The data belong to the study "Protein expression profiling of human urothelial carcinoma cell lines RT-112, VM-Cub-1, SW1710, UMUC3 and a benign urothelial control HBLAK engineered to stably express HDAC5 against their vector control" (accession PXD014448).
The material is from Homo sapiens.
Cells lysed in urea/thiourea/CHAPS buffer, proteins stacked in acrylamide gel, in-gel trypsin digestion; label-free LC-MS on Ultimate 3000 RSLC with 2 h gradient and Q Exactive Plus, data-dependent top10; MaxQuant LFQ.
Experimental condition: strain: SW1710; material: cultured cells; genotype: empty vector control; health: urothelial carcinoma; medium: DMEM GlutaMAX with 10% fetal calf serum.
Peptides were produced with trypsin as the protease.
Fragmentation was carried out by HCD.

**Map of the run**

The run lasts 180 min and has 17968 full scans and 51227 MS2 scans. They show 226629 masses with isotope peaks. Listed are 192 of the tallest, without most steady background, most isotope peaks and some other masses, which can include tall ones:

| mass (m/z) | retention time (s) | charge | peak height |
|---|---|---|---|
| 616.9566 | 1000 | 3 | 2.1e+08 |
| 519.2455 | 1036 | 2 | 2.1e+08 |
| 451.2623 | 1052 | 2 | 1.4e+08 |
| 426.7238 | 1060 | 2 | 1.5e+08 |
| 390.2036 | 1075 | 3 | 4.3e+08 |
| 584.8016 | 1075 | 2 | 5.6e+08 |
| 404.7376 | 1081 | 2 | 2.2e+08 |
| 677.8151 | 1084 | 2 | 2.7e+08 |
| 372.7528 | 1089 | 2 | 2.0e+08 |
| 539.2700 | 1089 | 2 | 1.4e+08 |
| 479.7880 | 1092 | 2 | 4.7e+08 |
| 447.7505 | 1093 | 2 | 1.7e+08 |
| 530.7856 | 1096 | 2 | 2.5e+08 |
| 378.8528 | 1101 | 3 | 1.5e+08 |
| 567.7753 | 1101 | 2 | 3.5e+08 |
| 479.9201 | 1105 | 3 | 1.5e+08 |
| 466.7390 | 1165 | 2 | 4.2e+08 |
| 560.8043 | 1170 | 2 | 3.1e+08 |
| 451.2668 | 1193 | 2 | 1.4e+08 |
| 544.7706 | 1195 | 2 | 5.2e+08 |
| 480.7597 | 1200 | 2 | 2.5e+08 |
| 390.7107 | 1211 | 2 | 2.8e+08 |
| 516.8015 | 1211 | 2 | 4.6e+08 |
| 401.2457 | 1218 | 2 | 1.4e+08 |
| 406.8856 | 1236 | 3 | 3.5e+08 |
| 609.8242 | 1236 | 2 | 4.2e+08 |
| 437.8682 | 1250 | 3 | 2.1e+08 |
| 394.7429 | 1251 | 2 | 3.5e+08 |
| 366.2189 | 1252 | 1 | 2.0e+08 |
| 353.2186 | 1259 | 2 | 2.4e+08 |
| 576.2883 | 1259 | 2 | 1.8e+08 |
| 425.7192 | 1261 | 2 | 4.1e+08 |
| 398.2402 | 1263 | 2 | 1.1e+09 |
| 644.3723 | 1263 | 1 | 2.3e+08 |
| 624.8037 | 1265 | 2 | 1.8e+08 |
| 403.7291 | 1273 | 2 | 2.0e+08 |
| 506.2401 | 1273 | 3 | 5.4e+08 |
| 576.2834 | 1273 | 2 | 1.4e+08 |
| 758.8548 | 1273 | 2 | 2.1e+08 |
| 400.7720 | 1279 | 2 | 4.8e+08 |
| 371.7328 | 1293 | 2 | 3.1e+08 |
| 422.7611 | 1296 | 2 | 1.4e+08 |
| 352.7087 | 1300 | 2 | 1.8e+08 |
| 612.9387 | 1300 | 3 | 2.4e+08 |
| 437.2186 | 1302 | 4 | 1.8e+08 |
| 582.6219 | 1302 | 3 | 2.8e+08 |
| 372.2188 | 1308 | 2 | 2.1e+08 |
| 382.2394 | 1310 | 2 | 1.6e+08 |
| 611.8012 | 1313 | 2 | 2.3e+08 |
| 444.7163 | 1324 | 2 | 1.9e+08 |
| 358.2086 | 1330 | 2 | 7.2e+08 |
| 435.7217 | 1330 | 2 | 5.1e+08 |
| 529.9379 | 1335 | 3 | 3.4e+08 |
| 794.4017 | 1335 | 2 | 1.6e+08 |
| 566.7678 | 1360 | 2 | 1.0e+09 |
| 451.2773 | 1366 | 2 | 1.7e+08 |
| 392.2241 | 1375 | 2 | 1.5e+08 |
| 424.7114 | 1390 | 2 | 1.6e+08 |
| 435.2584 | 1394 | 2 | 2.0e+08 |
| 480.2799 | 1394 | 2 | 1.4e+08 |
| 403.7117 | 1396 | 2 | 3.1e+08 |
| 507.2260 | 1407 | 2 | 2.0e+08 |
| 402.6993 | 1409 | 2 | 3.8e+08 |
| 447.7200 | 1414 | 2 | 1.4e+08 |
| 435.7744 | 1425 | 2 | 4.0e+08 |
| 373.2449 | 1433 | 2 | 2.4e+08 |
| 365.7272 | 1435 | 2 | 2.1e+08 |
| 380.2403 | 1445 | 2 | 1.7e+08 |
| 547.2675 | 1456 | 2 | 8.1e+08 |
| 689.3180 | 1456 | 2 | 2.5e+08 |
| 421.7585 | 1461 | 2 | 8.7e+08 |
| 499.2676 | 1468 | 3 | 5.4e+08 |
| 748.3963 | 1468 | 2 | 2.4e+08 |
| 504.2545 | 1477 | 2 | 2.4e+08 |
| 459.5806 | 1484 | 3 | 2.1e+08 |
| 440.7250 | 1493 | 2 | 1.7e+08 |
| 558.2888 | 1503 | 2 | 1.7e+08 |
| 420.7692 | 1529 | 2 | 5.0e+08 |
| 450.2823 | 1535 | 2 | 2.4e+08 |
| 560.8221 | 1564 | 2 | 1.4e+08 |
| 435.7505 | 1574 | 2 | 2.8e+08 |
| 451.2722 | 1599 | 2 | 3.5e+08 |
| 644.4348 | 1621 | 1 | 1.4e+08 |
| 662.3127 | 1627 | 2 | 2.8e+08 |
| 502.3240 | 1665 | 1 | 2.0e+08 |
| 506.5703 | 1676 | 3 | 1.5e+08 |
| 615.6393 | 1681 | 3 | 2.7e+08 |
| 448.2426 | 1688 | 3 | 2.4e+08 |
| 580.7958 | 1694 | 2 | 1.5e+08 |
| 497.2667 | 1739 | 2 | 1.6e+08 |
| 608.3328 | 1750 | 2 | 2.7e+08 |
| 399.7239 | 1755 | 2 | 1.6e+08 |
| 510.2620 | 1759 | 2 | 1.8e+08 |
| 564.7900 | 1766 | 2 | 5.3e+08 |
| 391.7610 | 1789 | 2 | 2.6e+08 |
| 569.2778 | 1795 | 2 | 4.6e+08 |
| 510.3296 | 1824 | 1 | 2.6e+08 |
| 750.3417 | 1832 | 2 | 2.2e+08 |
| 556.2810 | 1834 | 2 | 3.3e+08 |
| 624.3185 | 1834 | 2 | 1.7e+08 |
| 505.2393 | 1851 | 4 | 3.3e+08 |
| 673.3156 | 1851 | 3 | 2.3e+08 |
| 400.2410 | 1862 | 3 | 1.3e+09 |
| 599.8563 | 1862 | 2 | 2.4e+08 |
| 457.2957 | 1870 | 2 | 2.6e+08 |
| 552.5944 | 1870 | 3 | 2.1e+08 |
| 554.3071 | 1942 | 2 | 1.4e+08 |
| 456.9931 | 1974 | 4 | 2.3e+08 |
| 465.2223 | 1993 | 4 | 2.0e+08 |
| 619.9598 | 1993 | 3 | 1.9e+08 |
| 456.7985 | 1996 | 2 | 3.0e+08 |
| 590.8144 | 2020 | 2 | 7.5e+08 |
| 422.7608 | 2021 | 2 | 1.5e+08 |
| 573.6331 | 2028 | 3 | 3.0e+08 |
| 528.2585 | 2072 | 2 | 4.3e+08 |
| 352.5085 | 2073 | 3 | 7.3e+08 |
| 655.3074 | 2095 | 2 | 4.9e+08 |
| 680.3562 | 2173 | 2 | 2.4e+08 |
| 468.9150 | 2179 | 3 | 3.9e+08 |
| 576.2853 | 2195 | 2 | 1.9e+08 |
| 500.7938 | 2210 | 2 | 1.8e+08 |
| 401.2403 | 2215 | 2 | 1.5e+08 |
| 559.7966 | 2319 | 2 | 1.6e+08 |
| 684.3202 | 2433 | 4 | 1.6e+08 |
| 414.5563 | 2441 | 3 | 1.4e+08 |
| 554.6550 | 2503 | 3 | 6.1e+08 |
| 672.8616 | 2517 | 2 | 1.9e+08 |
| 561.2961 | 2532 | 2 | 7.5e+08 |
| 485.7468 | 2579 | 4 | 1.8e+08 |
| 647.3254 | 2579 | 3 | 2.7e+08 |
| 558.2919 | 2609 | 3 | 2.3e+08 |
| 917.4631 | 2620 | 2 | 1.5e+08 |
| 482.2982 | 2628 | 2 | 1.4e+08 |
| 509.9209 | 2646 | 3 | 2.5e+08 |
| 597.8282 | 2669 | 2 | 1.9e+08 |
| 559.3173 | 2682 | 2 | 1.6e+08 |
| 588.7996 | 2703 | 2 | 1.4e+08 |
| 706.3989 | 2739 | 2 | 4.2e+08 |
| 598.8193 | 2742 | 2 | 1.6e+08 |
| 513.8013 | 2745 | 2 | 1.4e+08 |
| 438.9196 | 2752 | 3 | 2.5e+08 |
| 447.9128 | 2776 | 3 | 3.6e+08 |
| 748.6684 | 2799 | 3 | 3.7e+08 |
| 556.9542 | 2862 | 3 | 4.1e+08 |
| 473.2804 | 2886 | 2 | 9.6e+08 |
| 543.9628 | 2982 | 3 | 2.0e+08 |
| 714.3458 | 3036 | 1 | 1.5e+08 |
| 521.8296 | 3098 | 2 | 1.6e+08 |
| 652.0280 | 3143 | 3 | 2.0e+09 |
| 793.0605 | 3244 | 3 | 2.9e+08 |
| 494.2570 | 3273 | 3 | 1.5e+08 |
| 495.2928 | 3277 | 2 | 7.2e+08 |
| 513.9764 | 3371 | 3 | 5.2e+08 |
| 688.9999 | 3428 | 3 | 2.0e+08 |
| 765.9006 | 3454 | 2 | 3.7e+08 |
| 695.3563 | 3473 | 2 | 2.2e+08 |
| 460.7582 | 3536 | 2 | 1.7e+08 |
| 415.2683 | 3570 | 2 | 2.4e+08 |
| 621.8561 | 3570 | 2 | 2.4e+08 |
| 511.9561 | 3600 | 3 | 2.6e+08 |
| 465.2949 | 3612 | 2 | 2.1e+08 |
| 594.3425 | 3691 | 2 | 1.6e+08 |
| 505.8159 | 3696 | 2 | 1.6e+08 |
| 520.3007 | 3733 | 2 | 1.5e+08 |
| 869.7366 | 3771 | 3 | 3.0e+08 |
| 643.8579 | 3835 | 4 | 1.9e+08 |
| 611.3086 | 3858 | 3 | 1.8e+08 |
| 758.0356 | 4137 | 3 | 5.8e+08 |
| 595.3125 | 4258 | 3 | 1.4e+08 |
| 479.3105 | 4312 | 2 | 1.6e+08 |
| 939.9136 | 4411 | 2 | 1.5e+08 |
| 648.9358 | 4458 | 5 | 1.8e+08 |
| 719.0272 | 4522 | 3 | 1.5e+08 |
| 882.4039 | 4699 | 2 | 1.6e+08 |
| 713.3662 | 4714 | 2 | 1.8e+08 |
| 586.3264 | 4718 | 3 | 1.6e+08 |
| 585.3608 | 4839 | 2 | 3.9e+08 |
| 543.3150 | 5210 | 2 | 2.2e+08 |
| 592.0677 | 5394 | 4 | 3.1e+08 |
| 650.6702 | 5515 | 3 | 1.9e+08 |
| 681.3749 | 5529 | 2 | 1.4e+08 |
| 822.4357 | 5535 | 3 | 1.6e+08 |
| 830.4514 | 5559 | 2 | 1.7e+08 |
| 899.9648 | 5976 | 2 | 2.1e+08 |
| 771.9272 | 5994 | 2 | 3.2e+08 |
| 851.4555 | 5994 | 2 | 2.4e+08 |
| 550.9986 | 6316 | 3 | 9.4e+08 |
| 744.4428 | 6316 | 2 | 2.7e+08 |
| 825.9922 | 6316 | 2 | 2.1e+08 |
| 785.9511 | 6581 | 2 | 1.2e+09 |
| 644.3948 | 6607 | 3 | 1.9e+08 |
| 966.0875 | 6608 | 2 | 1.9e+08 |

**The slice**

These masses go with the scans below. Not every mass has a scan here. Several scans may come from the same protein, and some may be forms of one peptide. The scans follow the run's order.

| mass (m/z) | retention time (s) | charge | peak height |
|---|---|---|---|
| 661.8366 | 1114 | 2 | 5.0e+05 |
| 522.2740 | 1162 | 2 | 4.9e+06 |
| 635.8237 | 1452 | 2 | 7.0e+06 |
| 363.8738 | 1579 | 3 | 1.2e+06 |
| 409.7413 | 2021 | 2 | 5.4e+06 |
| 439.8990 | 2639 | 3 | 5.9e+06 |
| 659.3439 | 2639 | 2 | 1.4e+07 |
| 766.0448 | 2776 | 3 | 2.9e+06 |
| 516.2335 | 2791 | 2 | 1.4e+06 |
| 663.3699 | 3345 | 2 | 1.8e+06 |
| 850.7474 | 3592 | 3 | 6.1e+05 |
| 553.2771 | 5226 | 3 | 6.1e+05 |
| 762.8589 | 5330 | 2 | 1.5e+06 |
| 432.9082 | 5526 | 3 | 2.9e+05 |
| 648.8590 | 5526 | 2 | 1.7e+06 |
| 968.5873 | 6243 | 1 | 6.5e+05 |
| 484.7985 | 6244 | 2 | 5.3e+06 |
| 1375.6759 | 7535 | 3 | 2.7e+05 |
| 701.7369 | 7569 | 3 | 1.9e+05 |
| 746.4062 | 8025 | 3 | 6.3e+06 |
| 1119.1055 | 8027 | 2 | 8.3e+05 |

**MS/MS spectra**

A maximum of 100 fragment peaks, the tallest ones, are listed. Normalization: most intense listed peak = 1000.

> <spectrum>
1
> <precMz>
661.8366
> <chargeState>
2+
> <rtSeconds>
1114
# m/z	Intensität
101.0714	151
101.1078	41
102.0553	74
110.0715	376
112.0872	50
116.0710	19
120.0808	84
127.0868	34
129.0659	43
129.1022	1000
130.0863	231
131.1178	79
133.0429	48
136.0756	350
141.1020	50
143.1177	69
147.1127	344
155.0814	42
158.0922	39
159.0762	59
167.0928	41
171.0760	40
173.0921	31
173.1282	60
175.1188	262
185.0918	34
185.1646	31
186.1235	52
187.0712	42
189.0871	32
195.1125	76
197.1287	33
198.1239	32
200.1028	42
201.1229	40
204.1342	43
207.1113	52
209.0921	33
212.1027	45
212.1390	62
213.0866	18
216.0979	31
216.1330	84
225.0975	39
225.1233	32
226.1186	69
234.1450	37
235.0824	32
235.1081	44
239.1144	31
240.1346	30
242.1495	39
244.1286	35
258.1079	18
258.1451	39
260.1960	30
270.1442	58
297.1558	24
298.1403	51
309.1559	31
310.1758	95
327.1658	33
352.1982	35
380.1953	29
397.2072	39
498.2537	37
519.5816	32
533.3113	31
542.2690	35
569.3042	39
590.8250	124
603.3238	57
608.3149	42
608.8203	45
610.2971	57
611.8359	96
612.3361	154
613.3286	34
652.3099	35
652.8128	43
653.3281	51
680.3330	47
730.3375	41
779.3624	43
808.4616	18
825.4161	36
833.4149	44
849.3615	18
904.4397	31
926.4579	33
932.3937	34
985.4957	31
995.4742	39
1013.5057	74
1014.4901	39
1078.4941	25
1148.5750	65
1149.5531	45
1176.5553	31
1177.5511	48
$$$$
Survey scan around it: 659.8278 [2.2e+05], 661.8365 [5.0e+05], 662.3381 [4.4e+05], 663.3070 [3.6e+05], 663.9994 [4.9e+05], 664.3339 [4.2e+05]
Call: AGQERPSVTSYK
Reliability: confident
Peak labels:
147.1127  y1 +K
310.1758  y2 +Y
397.2072  y3 +S
498.2537  y4 +T
129.0659  b2 +AG
542.2690  b5 +QER
825.4161  b8 +PSV
926.4579  b9 +T
1013.5057  b10 +S
1176.5553  b11 +Y
129.1022  y1-H2O
130.0863  y1-NH3
239.1144  b3-H2O
995.4742  b10-H2O
101.0714  a2
1148.5750  a11
653.3281  parent-NH3^2+
101.1078  imm(K)
102.0553  imm(E)
112.0872  imm(R-NH3)
136.0756  imm(Y)

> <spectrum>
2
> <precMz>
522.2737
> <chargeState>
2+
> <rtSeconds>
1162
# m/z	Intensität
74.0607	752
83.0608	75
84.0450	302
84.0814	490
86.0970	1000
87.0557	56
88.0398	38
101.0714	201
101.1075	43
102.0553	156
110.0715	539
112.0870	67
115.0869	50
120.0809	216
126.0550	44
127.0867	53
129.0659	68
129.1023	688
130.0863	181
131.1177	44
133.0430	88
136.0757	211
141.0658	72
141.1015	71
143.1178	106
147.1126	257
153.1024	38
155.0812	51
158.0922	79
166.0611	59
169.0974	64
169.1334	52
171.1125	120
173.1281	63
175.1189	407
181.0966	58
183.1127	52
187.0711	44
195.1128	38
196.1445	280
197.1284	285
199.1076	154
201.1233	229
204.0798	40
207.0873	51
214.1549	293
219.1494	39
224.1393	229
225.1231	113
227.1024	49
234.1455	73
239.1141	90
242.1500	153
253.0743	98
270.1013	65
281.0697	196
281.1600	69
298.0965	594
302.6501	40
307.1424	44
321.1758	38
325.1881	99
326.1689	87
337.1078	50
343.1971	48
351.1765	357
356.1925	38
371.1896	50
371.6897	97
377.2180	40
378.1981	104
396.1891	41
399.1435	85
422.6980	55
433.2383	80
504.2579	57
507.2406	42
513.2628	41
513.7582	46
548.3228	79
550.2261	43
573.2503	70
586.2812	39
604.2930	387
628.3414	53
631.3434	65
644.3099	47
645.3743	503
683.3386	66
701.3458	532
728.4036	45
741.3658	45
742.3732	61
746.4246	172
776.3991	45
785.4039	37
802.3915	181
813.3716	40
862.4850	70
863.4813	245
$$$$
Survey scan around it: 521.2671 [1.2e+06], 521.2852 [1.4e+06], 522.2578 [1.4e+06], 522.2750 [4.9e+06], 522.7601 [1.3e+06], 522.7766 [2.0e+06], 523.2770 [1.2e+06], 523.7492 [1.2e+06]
Call: QLTPPEGSSK
Reliability: confident
Peak labels:
147.1126  y1 +K
234.1455  y2 +S
321.1758  y3 +S
378.1981  y4 +G
507.2406  y5 +E
604.2930  y6 +P
302.6501  y6^2+
701.3458  y7 +P
351.1765  y7^2+
802.3915  y8 +T
242.1500  b2 +QL
343.1971  b3 +T
129.1023  y1-H2O
130.0863  y1-NH3
586.2812  y6-H2O
683.3386  y7-H2O
224.1393  b2-H2O
225.1231  b2-NH3
325.1881  b3-H2O
326.1689  b3-NH3
101.0714  a1
214.1549  a2
513.2628  parent-H2O^2+
513.7582  parent-NH3^2+
74.0607  imm(T)
84.0450  imm(E-H2O)
84.0814  imm(K-NH3)
86.0970  imm(L/I)
101.1075  imm(K)
102.0553  imm(E)

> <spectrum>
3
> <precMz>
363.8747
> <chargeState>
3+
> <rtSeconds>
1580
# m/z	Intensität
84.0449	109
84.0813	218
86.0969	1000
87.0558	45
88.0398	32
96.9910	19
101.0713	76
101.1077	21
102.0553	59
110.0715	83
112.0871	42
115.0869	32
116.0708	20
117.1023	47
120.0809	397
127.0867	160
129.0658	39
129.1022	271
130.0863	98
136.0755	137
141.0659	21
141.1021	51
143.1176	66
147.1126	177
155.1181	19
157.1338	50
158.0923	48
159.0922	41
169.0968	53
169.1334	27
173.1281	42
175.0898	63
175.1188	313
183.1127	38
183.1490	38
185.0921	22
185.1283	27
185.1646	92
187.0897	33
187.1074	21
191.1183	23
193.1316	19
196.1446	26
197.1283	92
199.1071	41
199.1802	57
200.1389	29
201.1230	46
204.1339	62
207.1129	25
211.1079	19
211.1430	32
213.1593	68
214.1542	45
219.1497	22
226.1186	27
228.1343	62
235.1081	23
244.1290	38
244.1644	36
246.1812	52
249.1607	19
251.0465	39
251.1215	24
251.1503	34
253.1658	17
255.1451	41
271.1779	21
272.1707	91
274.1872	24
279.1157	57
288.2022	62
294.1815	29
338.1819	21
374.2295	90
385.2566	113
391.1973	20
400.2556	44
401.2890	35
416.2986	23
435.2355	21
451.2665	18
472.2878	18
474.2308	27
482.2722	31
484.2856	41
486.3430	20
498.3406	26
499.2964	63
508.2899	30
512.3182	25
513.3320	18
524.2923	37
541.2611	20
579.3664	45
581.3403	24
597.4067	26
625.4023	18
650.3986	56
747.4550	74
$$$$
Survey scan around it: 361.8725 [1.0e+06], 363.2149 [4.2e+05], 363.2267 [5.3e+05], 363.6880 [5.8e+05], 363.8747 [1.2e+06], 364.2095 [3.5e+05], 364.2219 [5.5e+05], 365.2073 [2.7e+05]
Call: KDFTVNLPR
Reliability: confident
Peak labels:
175.1188  y1 +R
272.1707  y2 +P
385.2566  y3 +L
193.1316  y3^2+
499.2964  y4 +N
244.1290  b2 +KD
391.1973  b3 +F
158.0923  y1-NH3
255.1451  y2-NH3
482.2722  y4-NH3
581.3403  y5-NH3
226.1186  b2-H2O
474.2308  b4-H2O
101.1077  a1
84.0813  imm(K-NH3)
86.0969  imm(L/I)
87.0558  imm(N)
88.0398  imm(D)
112.0871  imm(R-NH3)
120.0809  imm(F)

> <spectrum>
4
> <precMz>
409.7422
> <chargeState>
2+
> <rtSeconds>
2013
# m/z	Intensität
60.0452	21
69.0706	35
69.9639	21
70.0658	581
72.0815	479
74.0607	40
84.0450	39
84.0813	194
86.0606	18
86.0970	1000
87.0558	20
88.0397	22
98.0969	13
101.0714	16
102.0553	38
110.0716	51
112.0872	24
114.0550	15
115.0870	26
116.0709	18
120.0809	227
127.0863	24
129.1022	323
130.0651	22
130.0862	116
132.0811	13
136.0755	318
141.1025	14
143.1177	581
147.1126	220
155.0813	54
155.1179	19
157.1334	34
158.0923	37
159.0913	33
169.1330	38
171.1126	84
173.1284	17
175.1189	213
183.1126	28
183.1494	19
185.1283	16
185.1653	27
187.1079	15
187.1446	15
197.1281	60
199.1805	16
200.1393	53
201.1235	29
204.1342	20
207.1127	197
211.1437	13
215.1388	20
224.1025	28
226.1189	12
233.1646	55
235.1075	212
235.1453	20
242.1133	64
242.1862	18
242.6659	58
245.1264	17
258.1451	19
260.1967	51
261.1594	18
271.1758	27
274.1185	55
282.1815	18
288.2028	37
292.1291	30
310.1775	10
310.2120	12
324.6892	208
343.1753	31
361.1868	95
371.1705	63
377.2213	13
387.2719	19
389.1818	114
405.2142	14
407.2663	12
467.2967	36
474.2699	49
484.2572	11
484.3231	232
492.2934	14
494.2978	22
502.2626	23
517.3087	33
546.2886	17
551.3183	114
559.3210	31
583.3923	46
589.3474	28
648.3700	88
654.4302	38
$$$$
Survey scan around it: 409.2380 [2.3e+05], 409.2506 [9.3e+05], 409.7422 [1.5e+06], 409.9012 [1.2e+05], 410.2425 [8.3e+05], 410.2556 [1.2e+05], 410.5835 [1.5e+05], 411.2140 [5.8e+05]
Call: GLPGSFIK
Reliability: confident
Peak labels:
147.1126  y1 +K
260.1967  y2 +I
407.2663  y3 +F
494.2978  y4 +S
551.3183  y5 +G
648.3700  y6 +P
324.6892  y6^2+
171.1126  b2 +GL
129.1022  y1-H2O
130.0862  y1-NH3
242.1862  y2-H2O
143.1177  a2
127.0863  int(PG-CO)
155.0813  int(PG)
183.1494  int(LP-CO)
207.1127  int(SF-CO)
211.1437  int(LP)
224.1025  int(PGS-H2O)
233.1646  int(FI-CO)
235.1075  int(SF)
242.1133  int(PGS)
261.1594  int(FI)
274.1185  int(GSF-H2O)
292.1291  int(GSF)
389.1818  int(PGSF)
405.2142  int(GSFI)
502.2626  int(PGSFI)
60.0452  imm(S)
70.0658  imm(P)
84.0813  imm(K-NH3)
86.0970  imm(L/I)
120.0809  imm(F)

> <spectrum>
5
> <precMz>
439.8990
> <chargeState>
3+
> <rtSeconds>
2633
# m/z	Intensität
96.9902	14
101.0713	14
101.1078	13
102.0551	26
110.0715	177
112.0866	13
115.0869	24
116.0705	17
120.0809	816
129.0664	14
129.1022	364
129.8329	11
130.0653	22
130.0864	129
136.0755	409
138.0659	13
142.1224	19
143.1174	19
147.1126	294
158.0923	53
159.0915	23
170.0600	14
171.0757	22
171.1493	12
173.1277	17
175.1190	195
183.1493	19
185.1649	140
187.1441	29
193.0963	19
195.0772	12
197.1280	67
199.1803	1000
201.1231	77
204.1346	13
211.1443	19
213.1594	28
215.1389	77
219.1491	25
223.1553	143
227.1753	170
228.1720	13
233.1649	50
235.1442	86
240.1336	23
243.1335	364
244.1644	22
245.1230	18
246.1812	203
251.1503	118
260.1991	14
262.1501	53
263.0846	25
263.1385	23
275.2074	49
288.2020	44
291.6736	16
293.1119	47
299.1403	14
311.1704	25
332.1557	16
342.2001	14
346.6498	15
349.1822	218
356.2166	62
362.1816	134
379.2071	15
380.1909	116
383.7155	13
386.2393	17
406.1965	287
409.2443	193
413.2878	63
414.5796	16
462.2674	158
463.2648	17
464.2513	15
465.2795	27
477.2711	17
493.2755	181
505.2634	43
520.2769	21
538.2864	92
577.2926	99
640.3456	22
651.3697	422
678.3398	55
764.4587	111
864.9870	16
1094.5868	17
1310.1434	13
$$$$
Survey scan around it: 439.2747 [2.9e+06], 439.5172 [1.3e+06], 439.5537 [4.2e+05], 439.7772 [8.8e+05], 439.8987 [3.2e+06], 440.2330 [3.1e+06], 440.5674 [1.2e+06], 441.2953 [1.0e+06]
Call: HIEIFTDLSSR
Reliability: confident
Peak labels:
175.1190  y1 +R
262.1501  y2 +S
349.1822  y3 +S
462.2674  y4 +L
577.2926  y5 +D
678.3398  y6 +T
251.1503  b2 +HI
380.1909  b3 +E
493.2755  b4 +I
640.3456  b5 +F
158.0923  y1-NH3
245.1230  y2-NH3
332.1557  y3-NH3
362.1816  b3-H2O
223.1553  a2
465.2795  a4
356.2166  int(IEI)
102.0551  imm(E)
110.0715  imm(H)
112.0866  imm(R-NH3)
120.0809  imm(F)

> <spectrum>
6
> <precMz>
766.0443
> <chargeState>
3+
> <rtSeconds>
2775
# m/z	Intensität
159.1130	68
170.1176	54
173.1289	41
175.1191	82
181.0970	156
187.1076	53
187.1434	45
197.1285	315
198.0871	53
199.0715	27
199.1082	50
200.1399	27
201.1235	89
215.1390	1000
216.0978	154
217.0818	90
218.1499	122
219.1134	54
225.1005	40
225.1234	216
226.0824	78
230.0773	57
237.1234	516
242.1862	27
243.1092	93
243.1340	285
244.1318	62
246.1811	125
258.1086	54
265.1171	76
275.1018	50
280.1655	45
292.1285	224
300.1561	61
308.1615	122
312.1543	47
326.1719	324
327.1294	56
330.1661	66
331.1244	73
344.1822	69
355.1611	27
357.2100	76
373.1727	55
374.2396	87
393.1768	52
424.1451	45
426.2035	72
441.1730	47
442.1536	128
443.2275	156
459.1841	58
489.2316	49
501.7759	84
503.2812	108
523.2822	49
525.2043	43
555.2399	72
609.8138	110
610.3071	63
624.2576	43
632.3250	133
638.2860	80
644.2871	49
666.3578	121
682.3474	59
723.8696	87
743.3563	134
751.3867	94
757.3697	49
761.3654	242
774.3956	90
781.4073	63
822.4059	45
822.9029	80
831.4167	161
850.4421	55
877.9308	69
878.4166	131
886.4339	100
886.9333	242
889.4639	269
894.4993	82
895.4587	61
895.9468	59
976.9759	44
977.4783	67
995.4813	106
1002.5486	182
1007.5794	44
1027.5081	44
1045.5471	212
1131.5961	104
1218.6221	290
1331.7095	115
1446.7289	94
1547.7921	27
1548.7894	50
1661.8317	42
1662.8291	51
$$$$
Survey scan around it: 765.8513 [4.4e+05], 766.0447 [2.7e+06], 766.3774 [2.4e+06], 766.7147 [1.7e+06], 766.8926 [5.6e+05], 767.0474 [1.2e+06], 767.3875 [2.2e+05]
Call: ELTYQNTDLSEIKEEEQVK
Reliability: confident
Peak labels:
246.1811  y2 +VK
374.2396  y3 +Q
503.2812  y4 +E
632.3250  y5 +E
761.3654  y6 +E
889.4639  y7 +K
1002.5486  y8 +I
501.7759  y8^2+
1131.5961  y9 +E
1218.6221  y10 +S
609.8138  y10^2+
1331.7095  y11 +L
666.3578  y11^2+
1446.7289  y12 +D
723.8696  y12^2+
1547.7921  y13 +T
774.3956  y13^2+
1661.8317  y14 +N
831.4167  y14^2+
976.9759  y16^2+ +YQ
1027.5081  y17^2+ +T
243.1340  b2 +EL
344.1822  b3 +T
357.2100  y3-NH3
743.3563  y6-H2O
822.4059  y14-H2O^2+
822.9029  y14-NH3^2+
886.4339  y15-H2O^2+
886.9333  y15-NH3^2+
225.1234  b2-H2O
326.1719  b3-H2O
489.2316  b4-H2O
215.1390  a2
173.1289  int(LS-CO)
198.0871  int(NT-H2O)
199.0715  int(TD-H2O)
201.1235  int(LS)
216.0978  int(NT)
217.0818  int(TD)
237.1234  int(TY-CO)
242.1862  int(IK)
243.1092  int(QN)
258.1086  int(EQ)
265.1171  int(TY)
292.1285  int(YQ)
312.1543  int(TDL-H2O)
330.1661  int(TDL)
331.1244  int(NTD)
393.1768  int(TYQ)
459.1841  int(QNTD)
977.4783  y16^2+ M+1
1548.7894  y13 M+1
1662.8291  y14 M+1

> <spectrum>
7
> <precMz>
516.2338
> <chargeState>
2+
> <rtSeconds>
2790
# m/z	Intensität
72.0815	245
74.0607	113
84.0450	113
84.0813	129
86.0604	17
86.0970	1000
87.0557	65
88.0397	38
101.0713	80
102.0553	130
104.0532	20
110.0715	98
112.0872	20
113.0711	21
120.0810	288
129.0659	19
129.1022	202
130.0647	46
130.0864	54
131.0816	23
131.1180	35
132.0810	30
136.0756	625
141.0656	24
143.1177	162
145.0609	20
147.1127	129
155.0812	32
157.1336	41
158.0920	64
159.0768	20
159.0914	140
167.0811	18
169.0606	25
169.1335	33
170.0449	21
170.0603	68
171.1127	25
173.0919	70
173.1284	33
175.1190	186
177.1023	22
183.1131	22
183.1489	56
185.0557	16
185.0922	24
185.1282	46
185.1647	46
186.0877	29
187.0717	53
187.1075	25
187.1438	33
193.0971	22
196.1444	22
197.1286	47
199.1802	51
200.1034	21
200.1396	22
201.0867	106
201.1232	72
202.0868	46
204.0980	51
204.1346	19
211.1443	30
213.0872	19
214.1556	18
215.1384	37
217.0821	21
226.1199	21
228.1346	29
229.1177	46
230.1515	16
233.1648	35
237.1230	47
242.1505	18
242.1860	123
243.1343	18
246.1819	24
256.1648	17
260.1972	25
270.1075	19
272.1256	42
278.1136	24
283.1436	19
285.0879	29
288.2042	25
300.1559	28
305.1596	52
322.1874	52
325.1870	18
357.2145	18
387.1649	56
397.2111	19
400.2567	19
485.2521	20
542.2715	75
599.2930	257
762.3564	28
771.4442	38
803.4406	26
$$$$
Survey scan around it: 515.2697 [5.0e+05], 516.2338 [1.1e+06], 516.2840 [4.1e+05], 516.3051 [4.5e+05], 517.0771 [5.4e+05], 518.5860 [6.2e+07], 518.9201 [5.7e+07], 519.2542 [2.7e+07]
Call: [Gln->pyro-Glu]-QGTYGGYFR
Reliability: confident
Peak labels:
175.1190  y1 +R
322.1874  y2 +F
485.2521  y3 +Y
542.2715  y4 +G
599.2930  y5 +G
762.3564  y6 +Y
169.0606  b2 +[Gln->pyro-Glu]-QG
270.1075  b3 +T
158.0920  y1-NH3
305.1596  y2-NH3
84.0450  a1
141.0656  a2
278.1136  int(YGG)
74.0607  imm(T)
101.0713  imm(Q)
112.0872  imm(R-NH3)
120.0810  imm(F)
136.0756  imm(Y)

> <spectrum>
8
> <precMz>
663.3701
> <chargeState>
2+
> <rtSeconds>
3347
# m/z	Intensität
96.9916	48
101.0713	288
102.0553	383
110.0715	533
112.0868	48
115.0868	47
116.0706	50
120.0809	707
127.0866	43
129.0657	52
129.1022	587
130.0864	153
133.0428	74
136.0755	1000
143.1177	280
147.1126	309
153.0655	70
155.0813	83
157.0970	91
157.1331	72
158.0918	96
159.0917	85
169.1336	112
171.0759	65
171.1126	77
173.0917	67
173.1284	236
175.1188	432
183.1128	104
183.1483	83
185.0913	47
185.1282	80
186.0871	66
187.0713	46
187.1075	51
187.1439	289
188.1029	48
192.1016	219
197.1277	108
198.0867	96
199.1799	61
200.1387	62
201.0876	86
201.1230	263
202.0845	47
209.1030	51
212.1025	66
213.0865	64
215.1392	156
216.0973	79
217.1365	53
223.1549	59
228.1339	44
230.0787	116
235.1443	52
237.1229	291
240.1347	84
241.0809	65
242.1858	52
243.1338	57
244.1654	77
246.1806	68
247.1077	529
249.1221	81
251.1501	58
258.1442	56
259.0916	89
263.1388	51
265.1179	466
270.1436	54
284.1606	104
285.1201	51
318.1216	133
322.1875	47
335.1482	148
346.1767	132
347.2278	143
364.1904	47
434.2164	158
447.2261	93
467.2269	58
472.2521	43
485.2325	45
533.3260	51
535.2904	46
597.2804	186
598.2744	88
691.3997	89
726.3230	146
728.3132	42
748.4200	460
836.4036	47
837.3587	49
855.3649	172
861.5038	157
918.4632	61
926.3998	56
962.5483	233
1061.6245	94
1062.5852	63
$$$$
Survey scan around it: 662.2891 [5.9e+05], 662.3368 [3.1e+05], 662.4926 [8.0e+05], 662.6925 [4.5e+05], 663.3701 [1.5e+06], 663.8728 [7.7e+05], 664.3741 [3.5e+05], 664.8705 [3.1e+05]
Call: YTVTLGGTSVTVK
Reliability: confident
Peak labels:
147.1126  y1 +K
246.1806  y2 +V
347.2278  y3 +T
533.3260  y5 +SV
691.3997  y7 +GT
748.4200  y8 +G
861.5038  y9 +L
962.5483  y10 +T
1061.6245  y11 +V
265.1179  b2 +YT
364.1904  b3 +V
129.1022  y1-H2O
130.0864  y1-NH3
247.1077  b2-H2O
346.1767  b3-H2O
447.2261  b4-H2O
237.1229  a2
198.0867  int(GGT-H2O)
216.0973  int(GGT)
228.1339  int(LGG)
136.0755  imm(Y)

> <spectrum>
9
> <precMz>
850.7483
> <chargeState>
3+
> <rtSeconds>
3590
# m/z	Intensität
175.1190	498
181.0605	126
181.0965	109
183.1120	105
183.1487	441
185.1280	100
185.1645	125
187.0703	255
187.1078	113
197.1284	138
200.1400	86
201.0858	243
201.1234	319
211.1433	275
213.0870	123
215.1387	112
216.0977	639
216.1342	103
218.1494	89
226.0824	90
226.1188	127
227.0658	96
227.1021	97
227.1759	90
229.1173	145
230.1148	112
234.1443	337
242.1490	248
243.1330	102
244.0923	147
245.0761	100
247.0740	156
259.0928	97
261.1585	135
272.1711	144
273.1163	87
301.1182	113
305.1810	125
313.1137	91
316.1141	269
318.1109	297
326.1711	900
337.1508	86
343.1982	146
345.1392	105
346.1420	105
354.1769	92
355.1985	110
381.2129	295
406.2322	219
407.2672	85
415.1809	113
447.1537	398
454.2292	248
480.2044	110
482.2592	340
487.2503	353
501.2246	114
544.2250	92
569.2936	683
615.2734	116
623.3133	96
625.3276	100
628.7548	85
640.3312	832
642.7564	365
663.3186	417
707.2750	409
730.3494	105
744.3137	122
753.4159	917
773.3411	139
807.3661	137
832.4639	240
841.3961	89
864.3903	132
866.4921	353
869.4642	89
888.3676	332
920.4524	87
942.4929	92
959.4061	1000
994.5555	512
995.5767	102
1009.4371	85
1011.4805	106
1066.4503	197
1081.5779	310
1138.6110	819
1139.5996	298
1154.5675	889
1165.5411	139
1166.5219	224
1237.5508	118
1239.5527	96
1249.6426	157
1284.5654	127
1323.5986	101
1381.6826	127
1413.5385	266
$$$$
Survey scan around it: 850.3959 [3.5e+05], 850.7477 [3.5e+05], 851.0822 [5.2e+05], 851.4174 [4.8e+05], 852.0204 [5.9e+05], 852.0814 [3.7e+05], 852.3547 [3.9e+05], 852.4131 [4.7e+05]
Call: SQENKGEDAPLDQGSGAILASTFSK
Reliability: confident
Peak labels:
234.1443  y2 +SK
381.2129  y3 +F
482.2592  y4 +T
569.2936  y5 +S
640.3312  y6 +A
753.4159  y7 +L
866.4921  y8 +I
994.5555  y10 +GA
1081.5779  y11 +S
1138.6110  y12 +G
1381.6826  y14 +DQ
216.0977  b2 +SQ
345.1392  b3 +E
773.3411  b7
888.3676  b8 +D
959.4061  b9 +A
480.2044  b9^2+
1284.5654  b12 +PLD
216.1342  y2-H2O
1249.6426  y13-NH3
625.3276  y13-NH3^2+
242.1490  int(GAI)
273.1163  int(QGS)
316.1141  int(EDA)
326.1711  int(PLD)
454.2292  int(PLDQ)

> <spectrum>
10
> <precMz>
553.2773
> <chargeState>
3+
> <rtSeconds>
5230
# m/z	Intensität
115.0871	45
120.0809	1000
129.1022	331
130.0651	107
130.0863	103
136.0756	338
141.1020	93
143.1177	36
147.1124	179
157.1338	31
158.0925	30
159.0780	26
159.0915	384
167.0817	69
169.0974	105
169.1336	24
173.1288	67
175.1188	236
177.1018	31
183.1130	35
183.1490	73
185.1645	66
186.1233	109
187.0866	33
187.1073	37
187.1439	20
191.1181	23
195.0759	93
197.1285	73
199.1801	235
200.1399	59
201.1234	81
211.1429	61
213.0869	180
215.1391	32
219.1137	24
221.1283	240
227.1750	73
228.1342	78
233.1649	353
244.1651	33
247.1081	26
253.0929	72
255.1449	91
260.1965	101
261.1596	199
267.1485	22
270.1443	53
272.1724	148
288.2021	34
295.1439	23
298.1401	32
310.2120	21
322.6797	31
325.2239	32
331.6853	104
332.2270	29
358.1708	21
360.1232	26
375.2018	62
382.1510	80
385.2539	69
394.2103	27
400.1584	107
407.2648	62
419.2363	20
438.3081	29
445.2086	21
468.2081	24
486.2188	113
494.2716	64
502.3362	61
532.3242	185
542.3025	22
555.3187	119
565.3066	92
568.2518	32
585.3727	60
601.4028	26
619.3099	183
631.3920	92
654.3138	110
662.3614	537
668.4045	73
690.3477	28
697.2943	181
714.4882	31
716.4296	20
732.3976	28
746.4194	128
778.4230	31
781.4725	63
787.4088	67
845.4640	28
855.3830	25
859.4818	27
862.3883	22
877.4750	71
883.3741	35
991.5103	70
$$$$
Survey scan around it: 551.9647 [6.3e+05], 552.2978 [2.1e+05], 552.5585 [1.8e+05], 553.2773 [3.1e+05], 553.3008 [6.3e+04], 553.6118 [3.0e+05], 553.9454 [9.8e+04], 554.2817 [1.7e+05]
Call: HDFPAEWIPATFAR
Reliability: confident
Peak labels:
175.1188  y1 +R
494.2716  y4 +TFA
565.3066  y5 +A
662.3614  y6 +P
331.6853  y6^2+
253.0929  b2 +HD
400.1584  b3 +F
568.2518  b5 +PA
697.2943  b6 +E
883.3741  b7 +W
158.0925  y1-NH3
322.6797  y6-H2O^2+
382.1510  b3-H2O
855.3830  a7
270.1443  int(PAT)
298.1401  int(PAE)
445.2086  int(FPAE)
120.0809  imm(F)
159.0915  imm(W)

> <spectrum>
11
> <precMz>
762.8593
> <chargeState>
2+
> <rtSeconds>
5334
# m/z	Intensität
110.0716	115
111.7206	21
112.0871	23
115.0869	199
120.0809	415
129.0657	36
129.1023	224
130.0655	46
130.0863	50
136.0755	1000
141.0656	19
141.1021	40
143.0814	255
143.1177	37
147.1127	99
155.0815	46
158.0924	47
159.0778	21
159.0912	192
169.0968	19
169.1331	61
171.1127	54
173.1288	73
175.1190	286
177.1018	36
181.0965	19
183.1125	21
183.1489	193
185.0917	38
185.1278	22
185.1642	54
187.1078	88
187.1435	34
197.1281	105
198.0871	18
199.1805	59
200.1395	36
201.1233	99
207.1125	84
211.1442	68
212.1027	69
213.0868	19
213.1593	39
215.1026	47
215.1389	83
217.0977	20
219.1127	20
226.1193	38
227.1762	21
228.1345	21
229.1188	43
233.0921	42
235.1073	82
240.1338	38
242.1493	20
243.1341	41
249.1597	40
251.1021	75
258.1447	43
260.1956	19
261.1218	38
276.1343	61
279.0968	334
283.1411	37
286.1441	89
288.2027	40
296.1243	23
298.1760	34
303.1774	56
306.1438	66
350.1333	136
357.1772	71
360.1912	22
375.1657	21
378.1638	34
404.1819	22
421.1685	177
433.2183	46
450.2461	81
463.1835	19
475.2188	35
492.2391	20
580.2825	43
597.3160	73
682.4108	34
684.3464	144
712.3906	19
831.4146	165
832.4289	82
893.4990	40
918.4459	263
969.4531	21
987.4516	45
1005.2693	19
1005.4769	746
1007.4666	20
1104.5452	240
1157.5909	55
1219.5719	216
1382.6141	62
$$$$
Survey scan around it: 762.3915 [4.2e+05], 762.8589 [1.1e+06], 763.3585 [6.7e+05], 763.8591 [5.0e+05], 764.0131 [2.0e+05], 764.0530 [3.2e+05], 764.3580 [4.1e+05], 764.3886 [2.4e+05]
Call: AAYDVSSFSFFQR
Reliability: confident
Peak labels:
175.1190  y1 +R
303.1774  y2 +Q
450.2461  y3 +F
597.3160  y4 +F
684.3464  y5 +S
831.4146  y6 +F
918.4459  y7 +S
1005.4769  y8 +S
1104.5452  y9 +V
1219.5719  y10 +D
143.0814  b2 +AA
306.1438  b3 +Y
421.1685  b4 +D
158.0924  y1-NH3
433.2183  y3-NH3
580.2825  y4-NH3
115.0869  a2
169.0968  int(VS-H2O)
187.1078  int(VS)
207.1125  int(AY-CO)
215.1026  int(DV)
235.1073  int(AY)
251.1021  int(YD-CO)
276.1343  int(FQ)
279.0968  int(YD)
350.1333  int(AYD)
378.1638  int(YDV)
112.0871  imm(R-NH3)
120.0809  imm(F)
136.0755  imm(Y)

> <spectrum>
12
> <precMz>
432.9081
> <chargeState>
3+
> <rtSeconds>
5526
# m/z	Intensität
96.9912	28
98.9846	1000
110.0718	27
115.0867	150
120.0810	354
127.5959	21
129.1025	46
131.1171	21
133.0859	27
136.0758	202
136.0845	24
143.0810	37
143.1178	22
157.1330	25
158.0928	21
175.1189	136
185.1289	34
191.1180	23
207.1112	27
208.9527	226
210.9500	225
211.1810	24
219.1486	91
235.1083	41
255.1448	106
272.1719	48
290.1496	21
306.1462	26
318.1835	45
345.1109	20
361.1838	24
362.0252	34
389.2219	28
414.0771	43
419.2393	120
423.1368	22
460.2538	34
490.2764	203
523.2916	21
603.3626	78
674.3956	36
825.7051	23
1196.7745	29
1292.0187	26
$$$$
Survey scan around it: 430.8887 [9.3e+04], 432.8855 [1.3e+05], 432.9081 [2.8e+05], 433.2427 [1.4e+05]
Call: AAFVAYALAFPR
Reliability: confident
Peak labels:
175.1189  y1 +R
272.1719  y2 +P
419.2393  y3 +F
490.2764  y4 +A
603.3626  y5 +L
674.3956  y6 +A
143.0810  b2 +AA
290.1496  b3 +F
389.2219  b4 +V
460.2538  b5 +A
158.0928  y1-NH3
255.1448  y2-NH3
115.0867  a2
157.1330  int(AL-CO)
185.1289  int(AL)
207.1112  int(AY-CO)
235.1083  int(AY)
306.1462  int(AYA)
318.1835  int(AFV)
120.0810  imm(F)
136.0758  imm(Y)

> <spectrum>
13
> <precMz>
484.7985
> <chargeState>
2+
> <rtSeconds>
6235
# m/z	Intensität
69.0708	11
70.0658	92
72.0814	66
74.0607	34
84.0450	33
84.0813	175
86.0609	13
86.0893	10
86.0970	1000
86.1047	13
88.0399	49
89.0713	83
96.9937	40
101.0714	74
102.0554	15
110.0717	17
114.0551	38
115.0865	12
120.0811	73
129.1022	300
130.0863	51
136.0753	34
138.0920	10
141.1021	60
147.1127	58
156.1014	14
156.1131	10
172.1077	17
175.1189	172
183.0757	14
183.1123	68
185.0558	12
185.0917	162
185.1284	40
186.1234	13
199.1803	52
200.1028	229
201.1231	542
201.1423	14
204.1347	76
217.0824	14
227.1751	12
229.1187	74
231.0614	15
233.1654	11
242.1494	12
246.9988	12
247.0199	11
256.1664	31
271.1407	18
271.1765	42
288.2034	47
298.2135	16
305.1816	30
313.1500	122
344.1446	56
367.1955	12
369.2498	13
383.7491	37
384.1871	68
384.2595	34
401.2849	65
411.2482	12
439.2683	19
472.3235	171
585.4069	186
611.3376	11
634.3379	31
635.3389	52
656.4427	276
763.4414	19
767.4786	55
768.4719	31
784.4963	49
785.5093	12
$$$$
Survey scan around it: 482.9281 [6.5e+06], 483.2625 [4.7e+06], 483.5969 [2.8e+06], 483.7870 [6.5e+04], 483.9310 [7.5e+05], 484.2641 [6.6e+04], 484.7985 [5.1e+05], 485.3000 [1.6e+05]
Call: [Acetyl]-AAQALALLR
Reliability: confident
Peak labels:
175.1189  y1 +R
288.2034  y2 +L
401.2849  y3 +L
472.3235  y4 +A
585.4069  y5 +L
656.4427  y6 +A
784.4963  y7 +Q
114.0551  b1 +[Acetyl]-A
185.0917  b2 +A
313.1500  b3 +Q
384.1871  b4 +A
271.1765  y2-NH3
384.2595  y3-NH3
767.4786  y7-NH3
86.0609  a1
172.1077  int(AQ-CO)
185.1284  int(AL)
199.1803  int(LL-CO)
200.1028  int(AQ)
227.1751  int(LL)
256.1664  int(ALA)
271.1407  int(AQA)
298.2135  int(LAL)
369.2498  int(ALAL)
84.0450  imm(Q-NH3)
86.0970  imm(L/I)
101.0714  imm(Q)

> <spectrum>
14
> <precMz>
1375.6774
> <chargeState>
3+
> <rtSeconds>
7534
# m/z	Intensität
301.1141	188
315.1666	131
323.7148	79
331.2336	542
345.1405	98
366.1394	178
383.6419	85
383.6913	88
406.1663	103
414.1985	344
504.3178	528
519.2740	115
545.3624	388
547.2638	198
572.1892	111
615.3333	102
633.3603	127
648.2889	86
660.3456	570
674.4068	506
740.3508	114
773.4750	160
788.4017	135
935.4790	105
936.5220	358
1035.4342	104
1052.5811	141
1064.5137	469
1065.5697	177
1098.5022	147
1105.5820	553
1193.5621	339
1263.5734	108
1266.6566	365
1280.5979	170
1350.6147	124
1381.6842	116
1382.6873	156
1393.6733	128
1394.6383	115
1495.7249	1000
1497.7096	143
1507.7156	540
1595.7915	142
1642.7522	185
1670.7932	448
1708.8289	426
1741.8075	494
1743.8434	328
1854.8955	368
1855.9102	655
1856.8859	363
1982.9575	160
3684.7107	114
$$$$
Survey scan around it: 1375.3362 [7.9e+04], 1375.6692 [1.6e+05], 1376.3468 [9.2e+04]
Call: VFYHLGAFEESLNYALGAGDLFNVNDNSEYVETIIAK picked at isotope +2
Reliability: confident
Peak labels:
331.2336  y3 +IAK
545.3624  y5 +TI
674.4068  y6 +E
773.4750  y7 +V
936.5220  y8 +Y
1065.5697  y9 +E
1266.6566  y11 +NS
1381.6842  y12 +D
1495.7249  y13 +N
1708.8289  y15 +NV
1855.9102  y16 +F
547.2638  b4
660.3456  b5 +L
788.4017  b7 +GA
935.4790  b8 +F
1064.5137  b9 +E
1193.5621  b10 +E
1280.5979  b11 +S
1393.6733  b12 +L
1507.7156  b13 +N
1670.7932  b14 +Y
1741.8075  b15 +A
1854.8955  b16 +L
1982.9575  b18 +GA
301.1141  int(GAGD)
315.1666  int(SLN)
1382.6873  y12 M+1

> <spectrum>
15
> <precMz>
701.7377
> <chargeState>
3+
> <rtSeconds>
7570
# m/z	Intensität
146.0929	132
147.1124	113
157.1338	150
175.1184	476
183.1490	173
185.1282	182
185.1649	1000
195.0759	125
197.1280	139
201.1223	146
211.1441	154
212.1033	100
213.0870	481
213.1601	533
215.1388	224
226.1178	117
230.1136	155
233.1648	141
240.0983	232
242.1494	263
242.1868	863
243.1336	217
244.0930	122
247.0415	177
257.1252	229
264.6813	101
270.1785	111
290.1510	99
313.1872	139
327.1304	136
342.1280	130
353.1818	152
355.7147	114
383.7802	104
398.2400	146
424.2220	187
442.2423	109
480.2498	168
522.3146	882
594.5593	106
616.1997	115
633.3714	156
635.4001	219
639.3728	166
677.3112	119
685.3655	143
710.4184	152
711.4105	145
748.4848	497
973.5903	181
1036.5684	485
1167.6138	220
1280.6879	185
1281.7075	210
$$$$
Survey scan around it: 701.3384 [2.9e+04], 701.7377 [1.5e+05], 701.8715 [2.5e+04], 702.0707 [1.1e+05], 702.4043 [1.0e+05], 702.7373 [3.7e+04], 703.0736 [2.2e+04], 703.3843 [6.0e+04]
Call: [Carbamidomethyl]-IVQQIAILMGC[Carbamidomethyl]AILPHLR
Reliability: likely
Peak labels:
175.1184  y1 +R
522.3146  y4 +PHL
635.4001  y5 +L
748.4848  y6 +I
1036.5684  y9 +GC[Carbamidomethyl]A
1167.6138  y10 +M
1280.6879  y11 +L
270.1785  b2 +[Carbamidomethyl]-IV
398.2400  b3 +Q
639.3728  b5 +QI
710.4184  b6 +A
242.1868  a2
313.1872  int(QIA)

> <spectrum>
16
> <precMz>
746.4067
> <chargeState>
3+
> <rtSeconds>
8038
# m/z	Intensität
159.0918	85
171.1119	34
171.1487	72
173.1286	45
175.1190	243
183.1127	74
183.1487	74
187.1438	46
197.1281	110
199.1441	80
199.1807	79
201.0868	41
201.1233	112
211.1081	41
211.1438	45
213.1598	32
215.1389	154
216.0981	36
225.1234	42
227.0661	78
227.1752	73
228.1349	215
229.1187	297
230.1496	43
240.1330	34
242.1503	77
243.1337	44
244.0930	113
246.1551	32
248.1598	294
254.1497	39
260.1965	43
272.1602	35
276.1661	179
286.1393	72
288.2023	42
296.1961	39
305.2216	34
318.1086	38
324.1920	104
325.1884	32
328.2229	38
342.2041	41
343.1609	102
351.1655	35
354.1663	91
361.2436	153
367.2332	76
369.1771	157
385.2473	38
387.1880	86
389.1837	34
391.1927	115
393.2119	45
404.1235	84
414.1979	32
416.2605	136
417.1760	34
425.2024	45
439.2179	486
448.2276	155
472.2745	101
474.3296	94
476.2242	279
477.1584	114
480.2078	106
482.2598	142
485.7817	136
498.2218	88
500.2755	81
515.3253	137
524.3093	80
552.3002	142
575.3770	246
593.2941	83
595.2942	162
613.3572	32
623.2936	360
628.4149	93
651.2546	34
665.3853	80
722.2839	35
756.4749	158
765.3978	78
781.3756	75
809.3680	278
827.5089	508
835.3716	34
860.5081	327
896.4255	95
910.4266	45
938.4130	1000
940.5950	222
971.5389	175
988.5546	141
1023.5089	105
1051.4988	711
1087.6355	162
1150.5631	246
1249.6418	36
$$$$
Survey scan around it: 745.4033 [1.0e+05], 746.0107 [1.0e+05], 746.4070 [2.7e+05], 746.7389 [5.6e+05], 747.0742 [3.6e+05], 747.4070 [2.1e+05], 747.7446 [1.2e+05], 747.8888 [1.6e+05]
Call: [Gln->pyro-Glu]-QLNHFWEIVVQDGITLITK
Reliability: confident
Peak labels:
248.1598  y2 +TK
361.2436  y3 +I
474.3296  y4 +L
575.3770  y5 +T
860.5081  y8 +DGI
988.5546  y9 +Q
1087.6355  y10 +V
225.1234  b2 +[Gln->pyro-Glu]-QL
476.2242  b4 +NH
623.2936  b5 +F
809.3680  b6 +W
938.4130  b7 +E
1051.4988  b8 +I
1150.5631  b9 +V
1249.6418  b10 +V
230.1496  y2-H2O
971.5389  y9-NH3
485.7817  y9-H2O^2+
197.1281  a2
448.2276  a4
595.2942  a5
781.3756  a6
1023.5089  a8
254.1497  int(GIT-H2O)
272.1602  int(GIT)
286.1393  int(DGI)
324.1920  int(EIV-H2O)
328.2229  int(ITL)
342.2041  int(EIV)
343.1609  int(VQD)
385.2473  int(GITL)
387.1880  int(DGIT)
414.1979  int(QDGI)
159.0918  imm(W)

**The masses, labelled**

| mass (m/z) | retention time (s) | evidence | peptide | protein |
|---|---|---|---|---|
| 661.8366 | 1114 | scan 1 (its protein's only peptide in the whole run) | AGQERPSVTSYK | ANAPC7 (rests on one peptide) |
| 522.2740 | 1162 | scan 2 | QLTPPEGSSK | EIF3C (or a close relative) |
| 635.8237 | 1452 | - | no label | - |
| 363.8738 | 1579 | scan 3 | KDFTVNLPR | FUT9 |
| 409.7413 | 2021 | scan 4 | GLPGSFIK | PDZK1 (or a close relative) |
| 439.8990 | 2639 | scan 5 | HIEIFTDLSSR | XRCC5 |
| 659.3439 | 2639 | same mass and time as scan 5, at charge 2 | HIEIFTDLSSR | XRCC5 |
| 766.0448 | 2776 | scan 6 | ELTYQNTDLSEIKEEEQVK | LRRFIP1 |
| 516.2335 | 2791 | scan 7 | [Gln->pyro-Glu]-QGTYGGYFR | EIF3C (or a close relative) |
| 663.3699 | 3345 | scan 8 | YTVTLGGTSVTVK | FAM210A |
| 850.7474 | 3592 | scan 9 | SQENKGEDAPLDQGSGAILASTFSK | WDR4 |
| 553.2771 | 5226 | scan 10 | HDFPAEWIPATFAR | MFSD5 |
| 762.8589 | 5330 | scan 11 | AAYDVSSFSFFQR | YKT6 |
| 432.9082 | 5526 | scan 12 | AAFVAYALAFPR | NAPRT |
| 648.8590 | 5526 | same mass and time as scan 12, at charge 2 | AAFVAYALAFPR | NAPRT |
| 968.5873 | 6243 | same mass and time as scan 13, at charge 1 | [Acetyl]-AAQALALLR | PSMD5 |
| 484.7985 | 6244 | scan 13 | [Acetyl]-AAQALALLR | PSMD5 |
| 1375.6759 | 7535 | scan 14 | VFYHLGAFEESLNYALGAGDLFNVNDNSEYVETIIAK picked at isotope +2 | PSMD1 |
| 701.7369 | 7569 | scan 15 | [Carbamidomethyl]-IVQQIAILMGC[Carbamidomethyl]AILPHLR (uncertain) | SF3B1, if the peptide is right |
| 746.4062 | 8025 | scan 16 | [Gln->pyro-Glu]-QLNHFWEIVVQDGITLITK | XRCC5 |
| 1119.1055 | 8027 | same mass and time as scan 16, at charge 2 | [Gln->pyro-Glu]-QLNHFWEIVVQDGITLITK | XRCC5 |

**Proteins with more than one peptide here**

- Scans 2 and 7: 2 peptides of Eukaryotic translation initiation factor 3 subunit C (EIF3C, Q99613). These scans cover residues 522-531 and 878-886 of its 913 residues. Each could also come from a close relative.
- Scans 5 and 16: 2 peptides of X-ray repair cross-complementing protein 5 (XRCC5, P13010). These scans cover residues 131-141 and 670-688 of its 732 residues.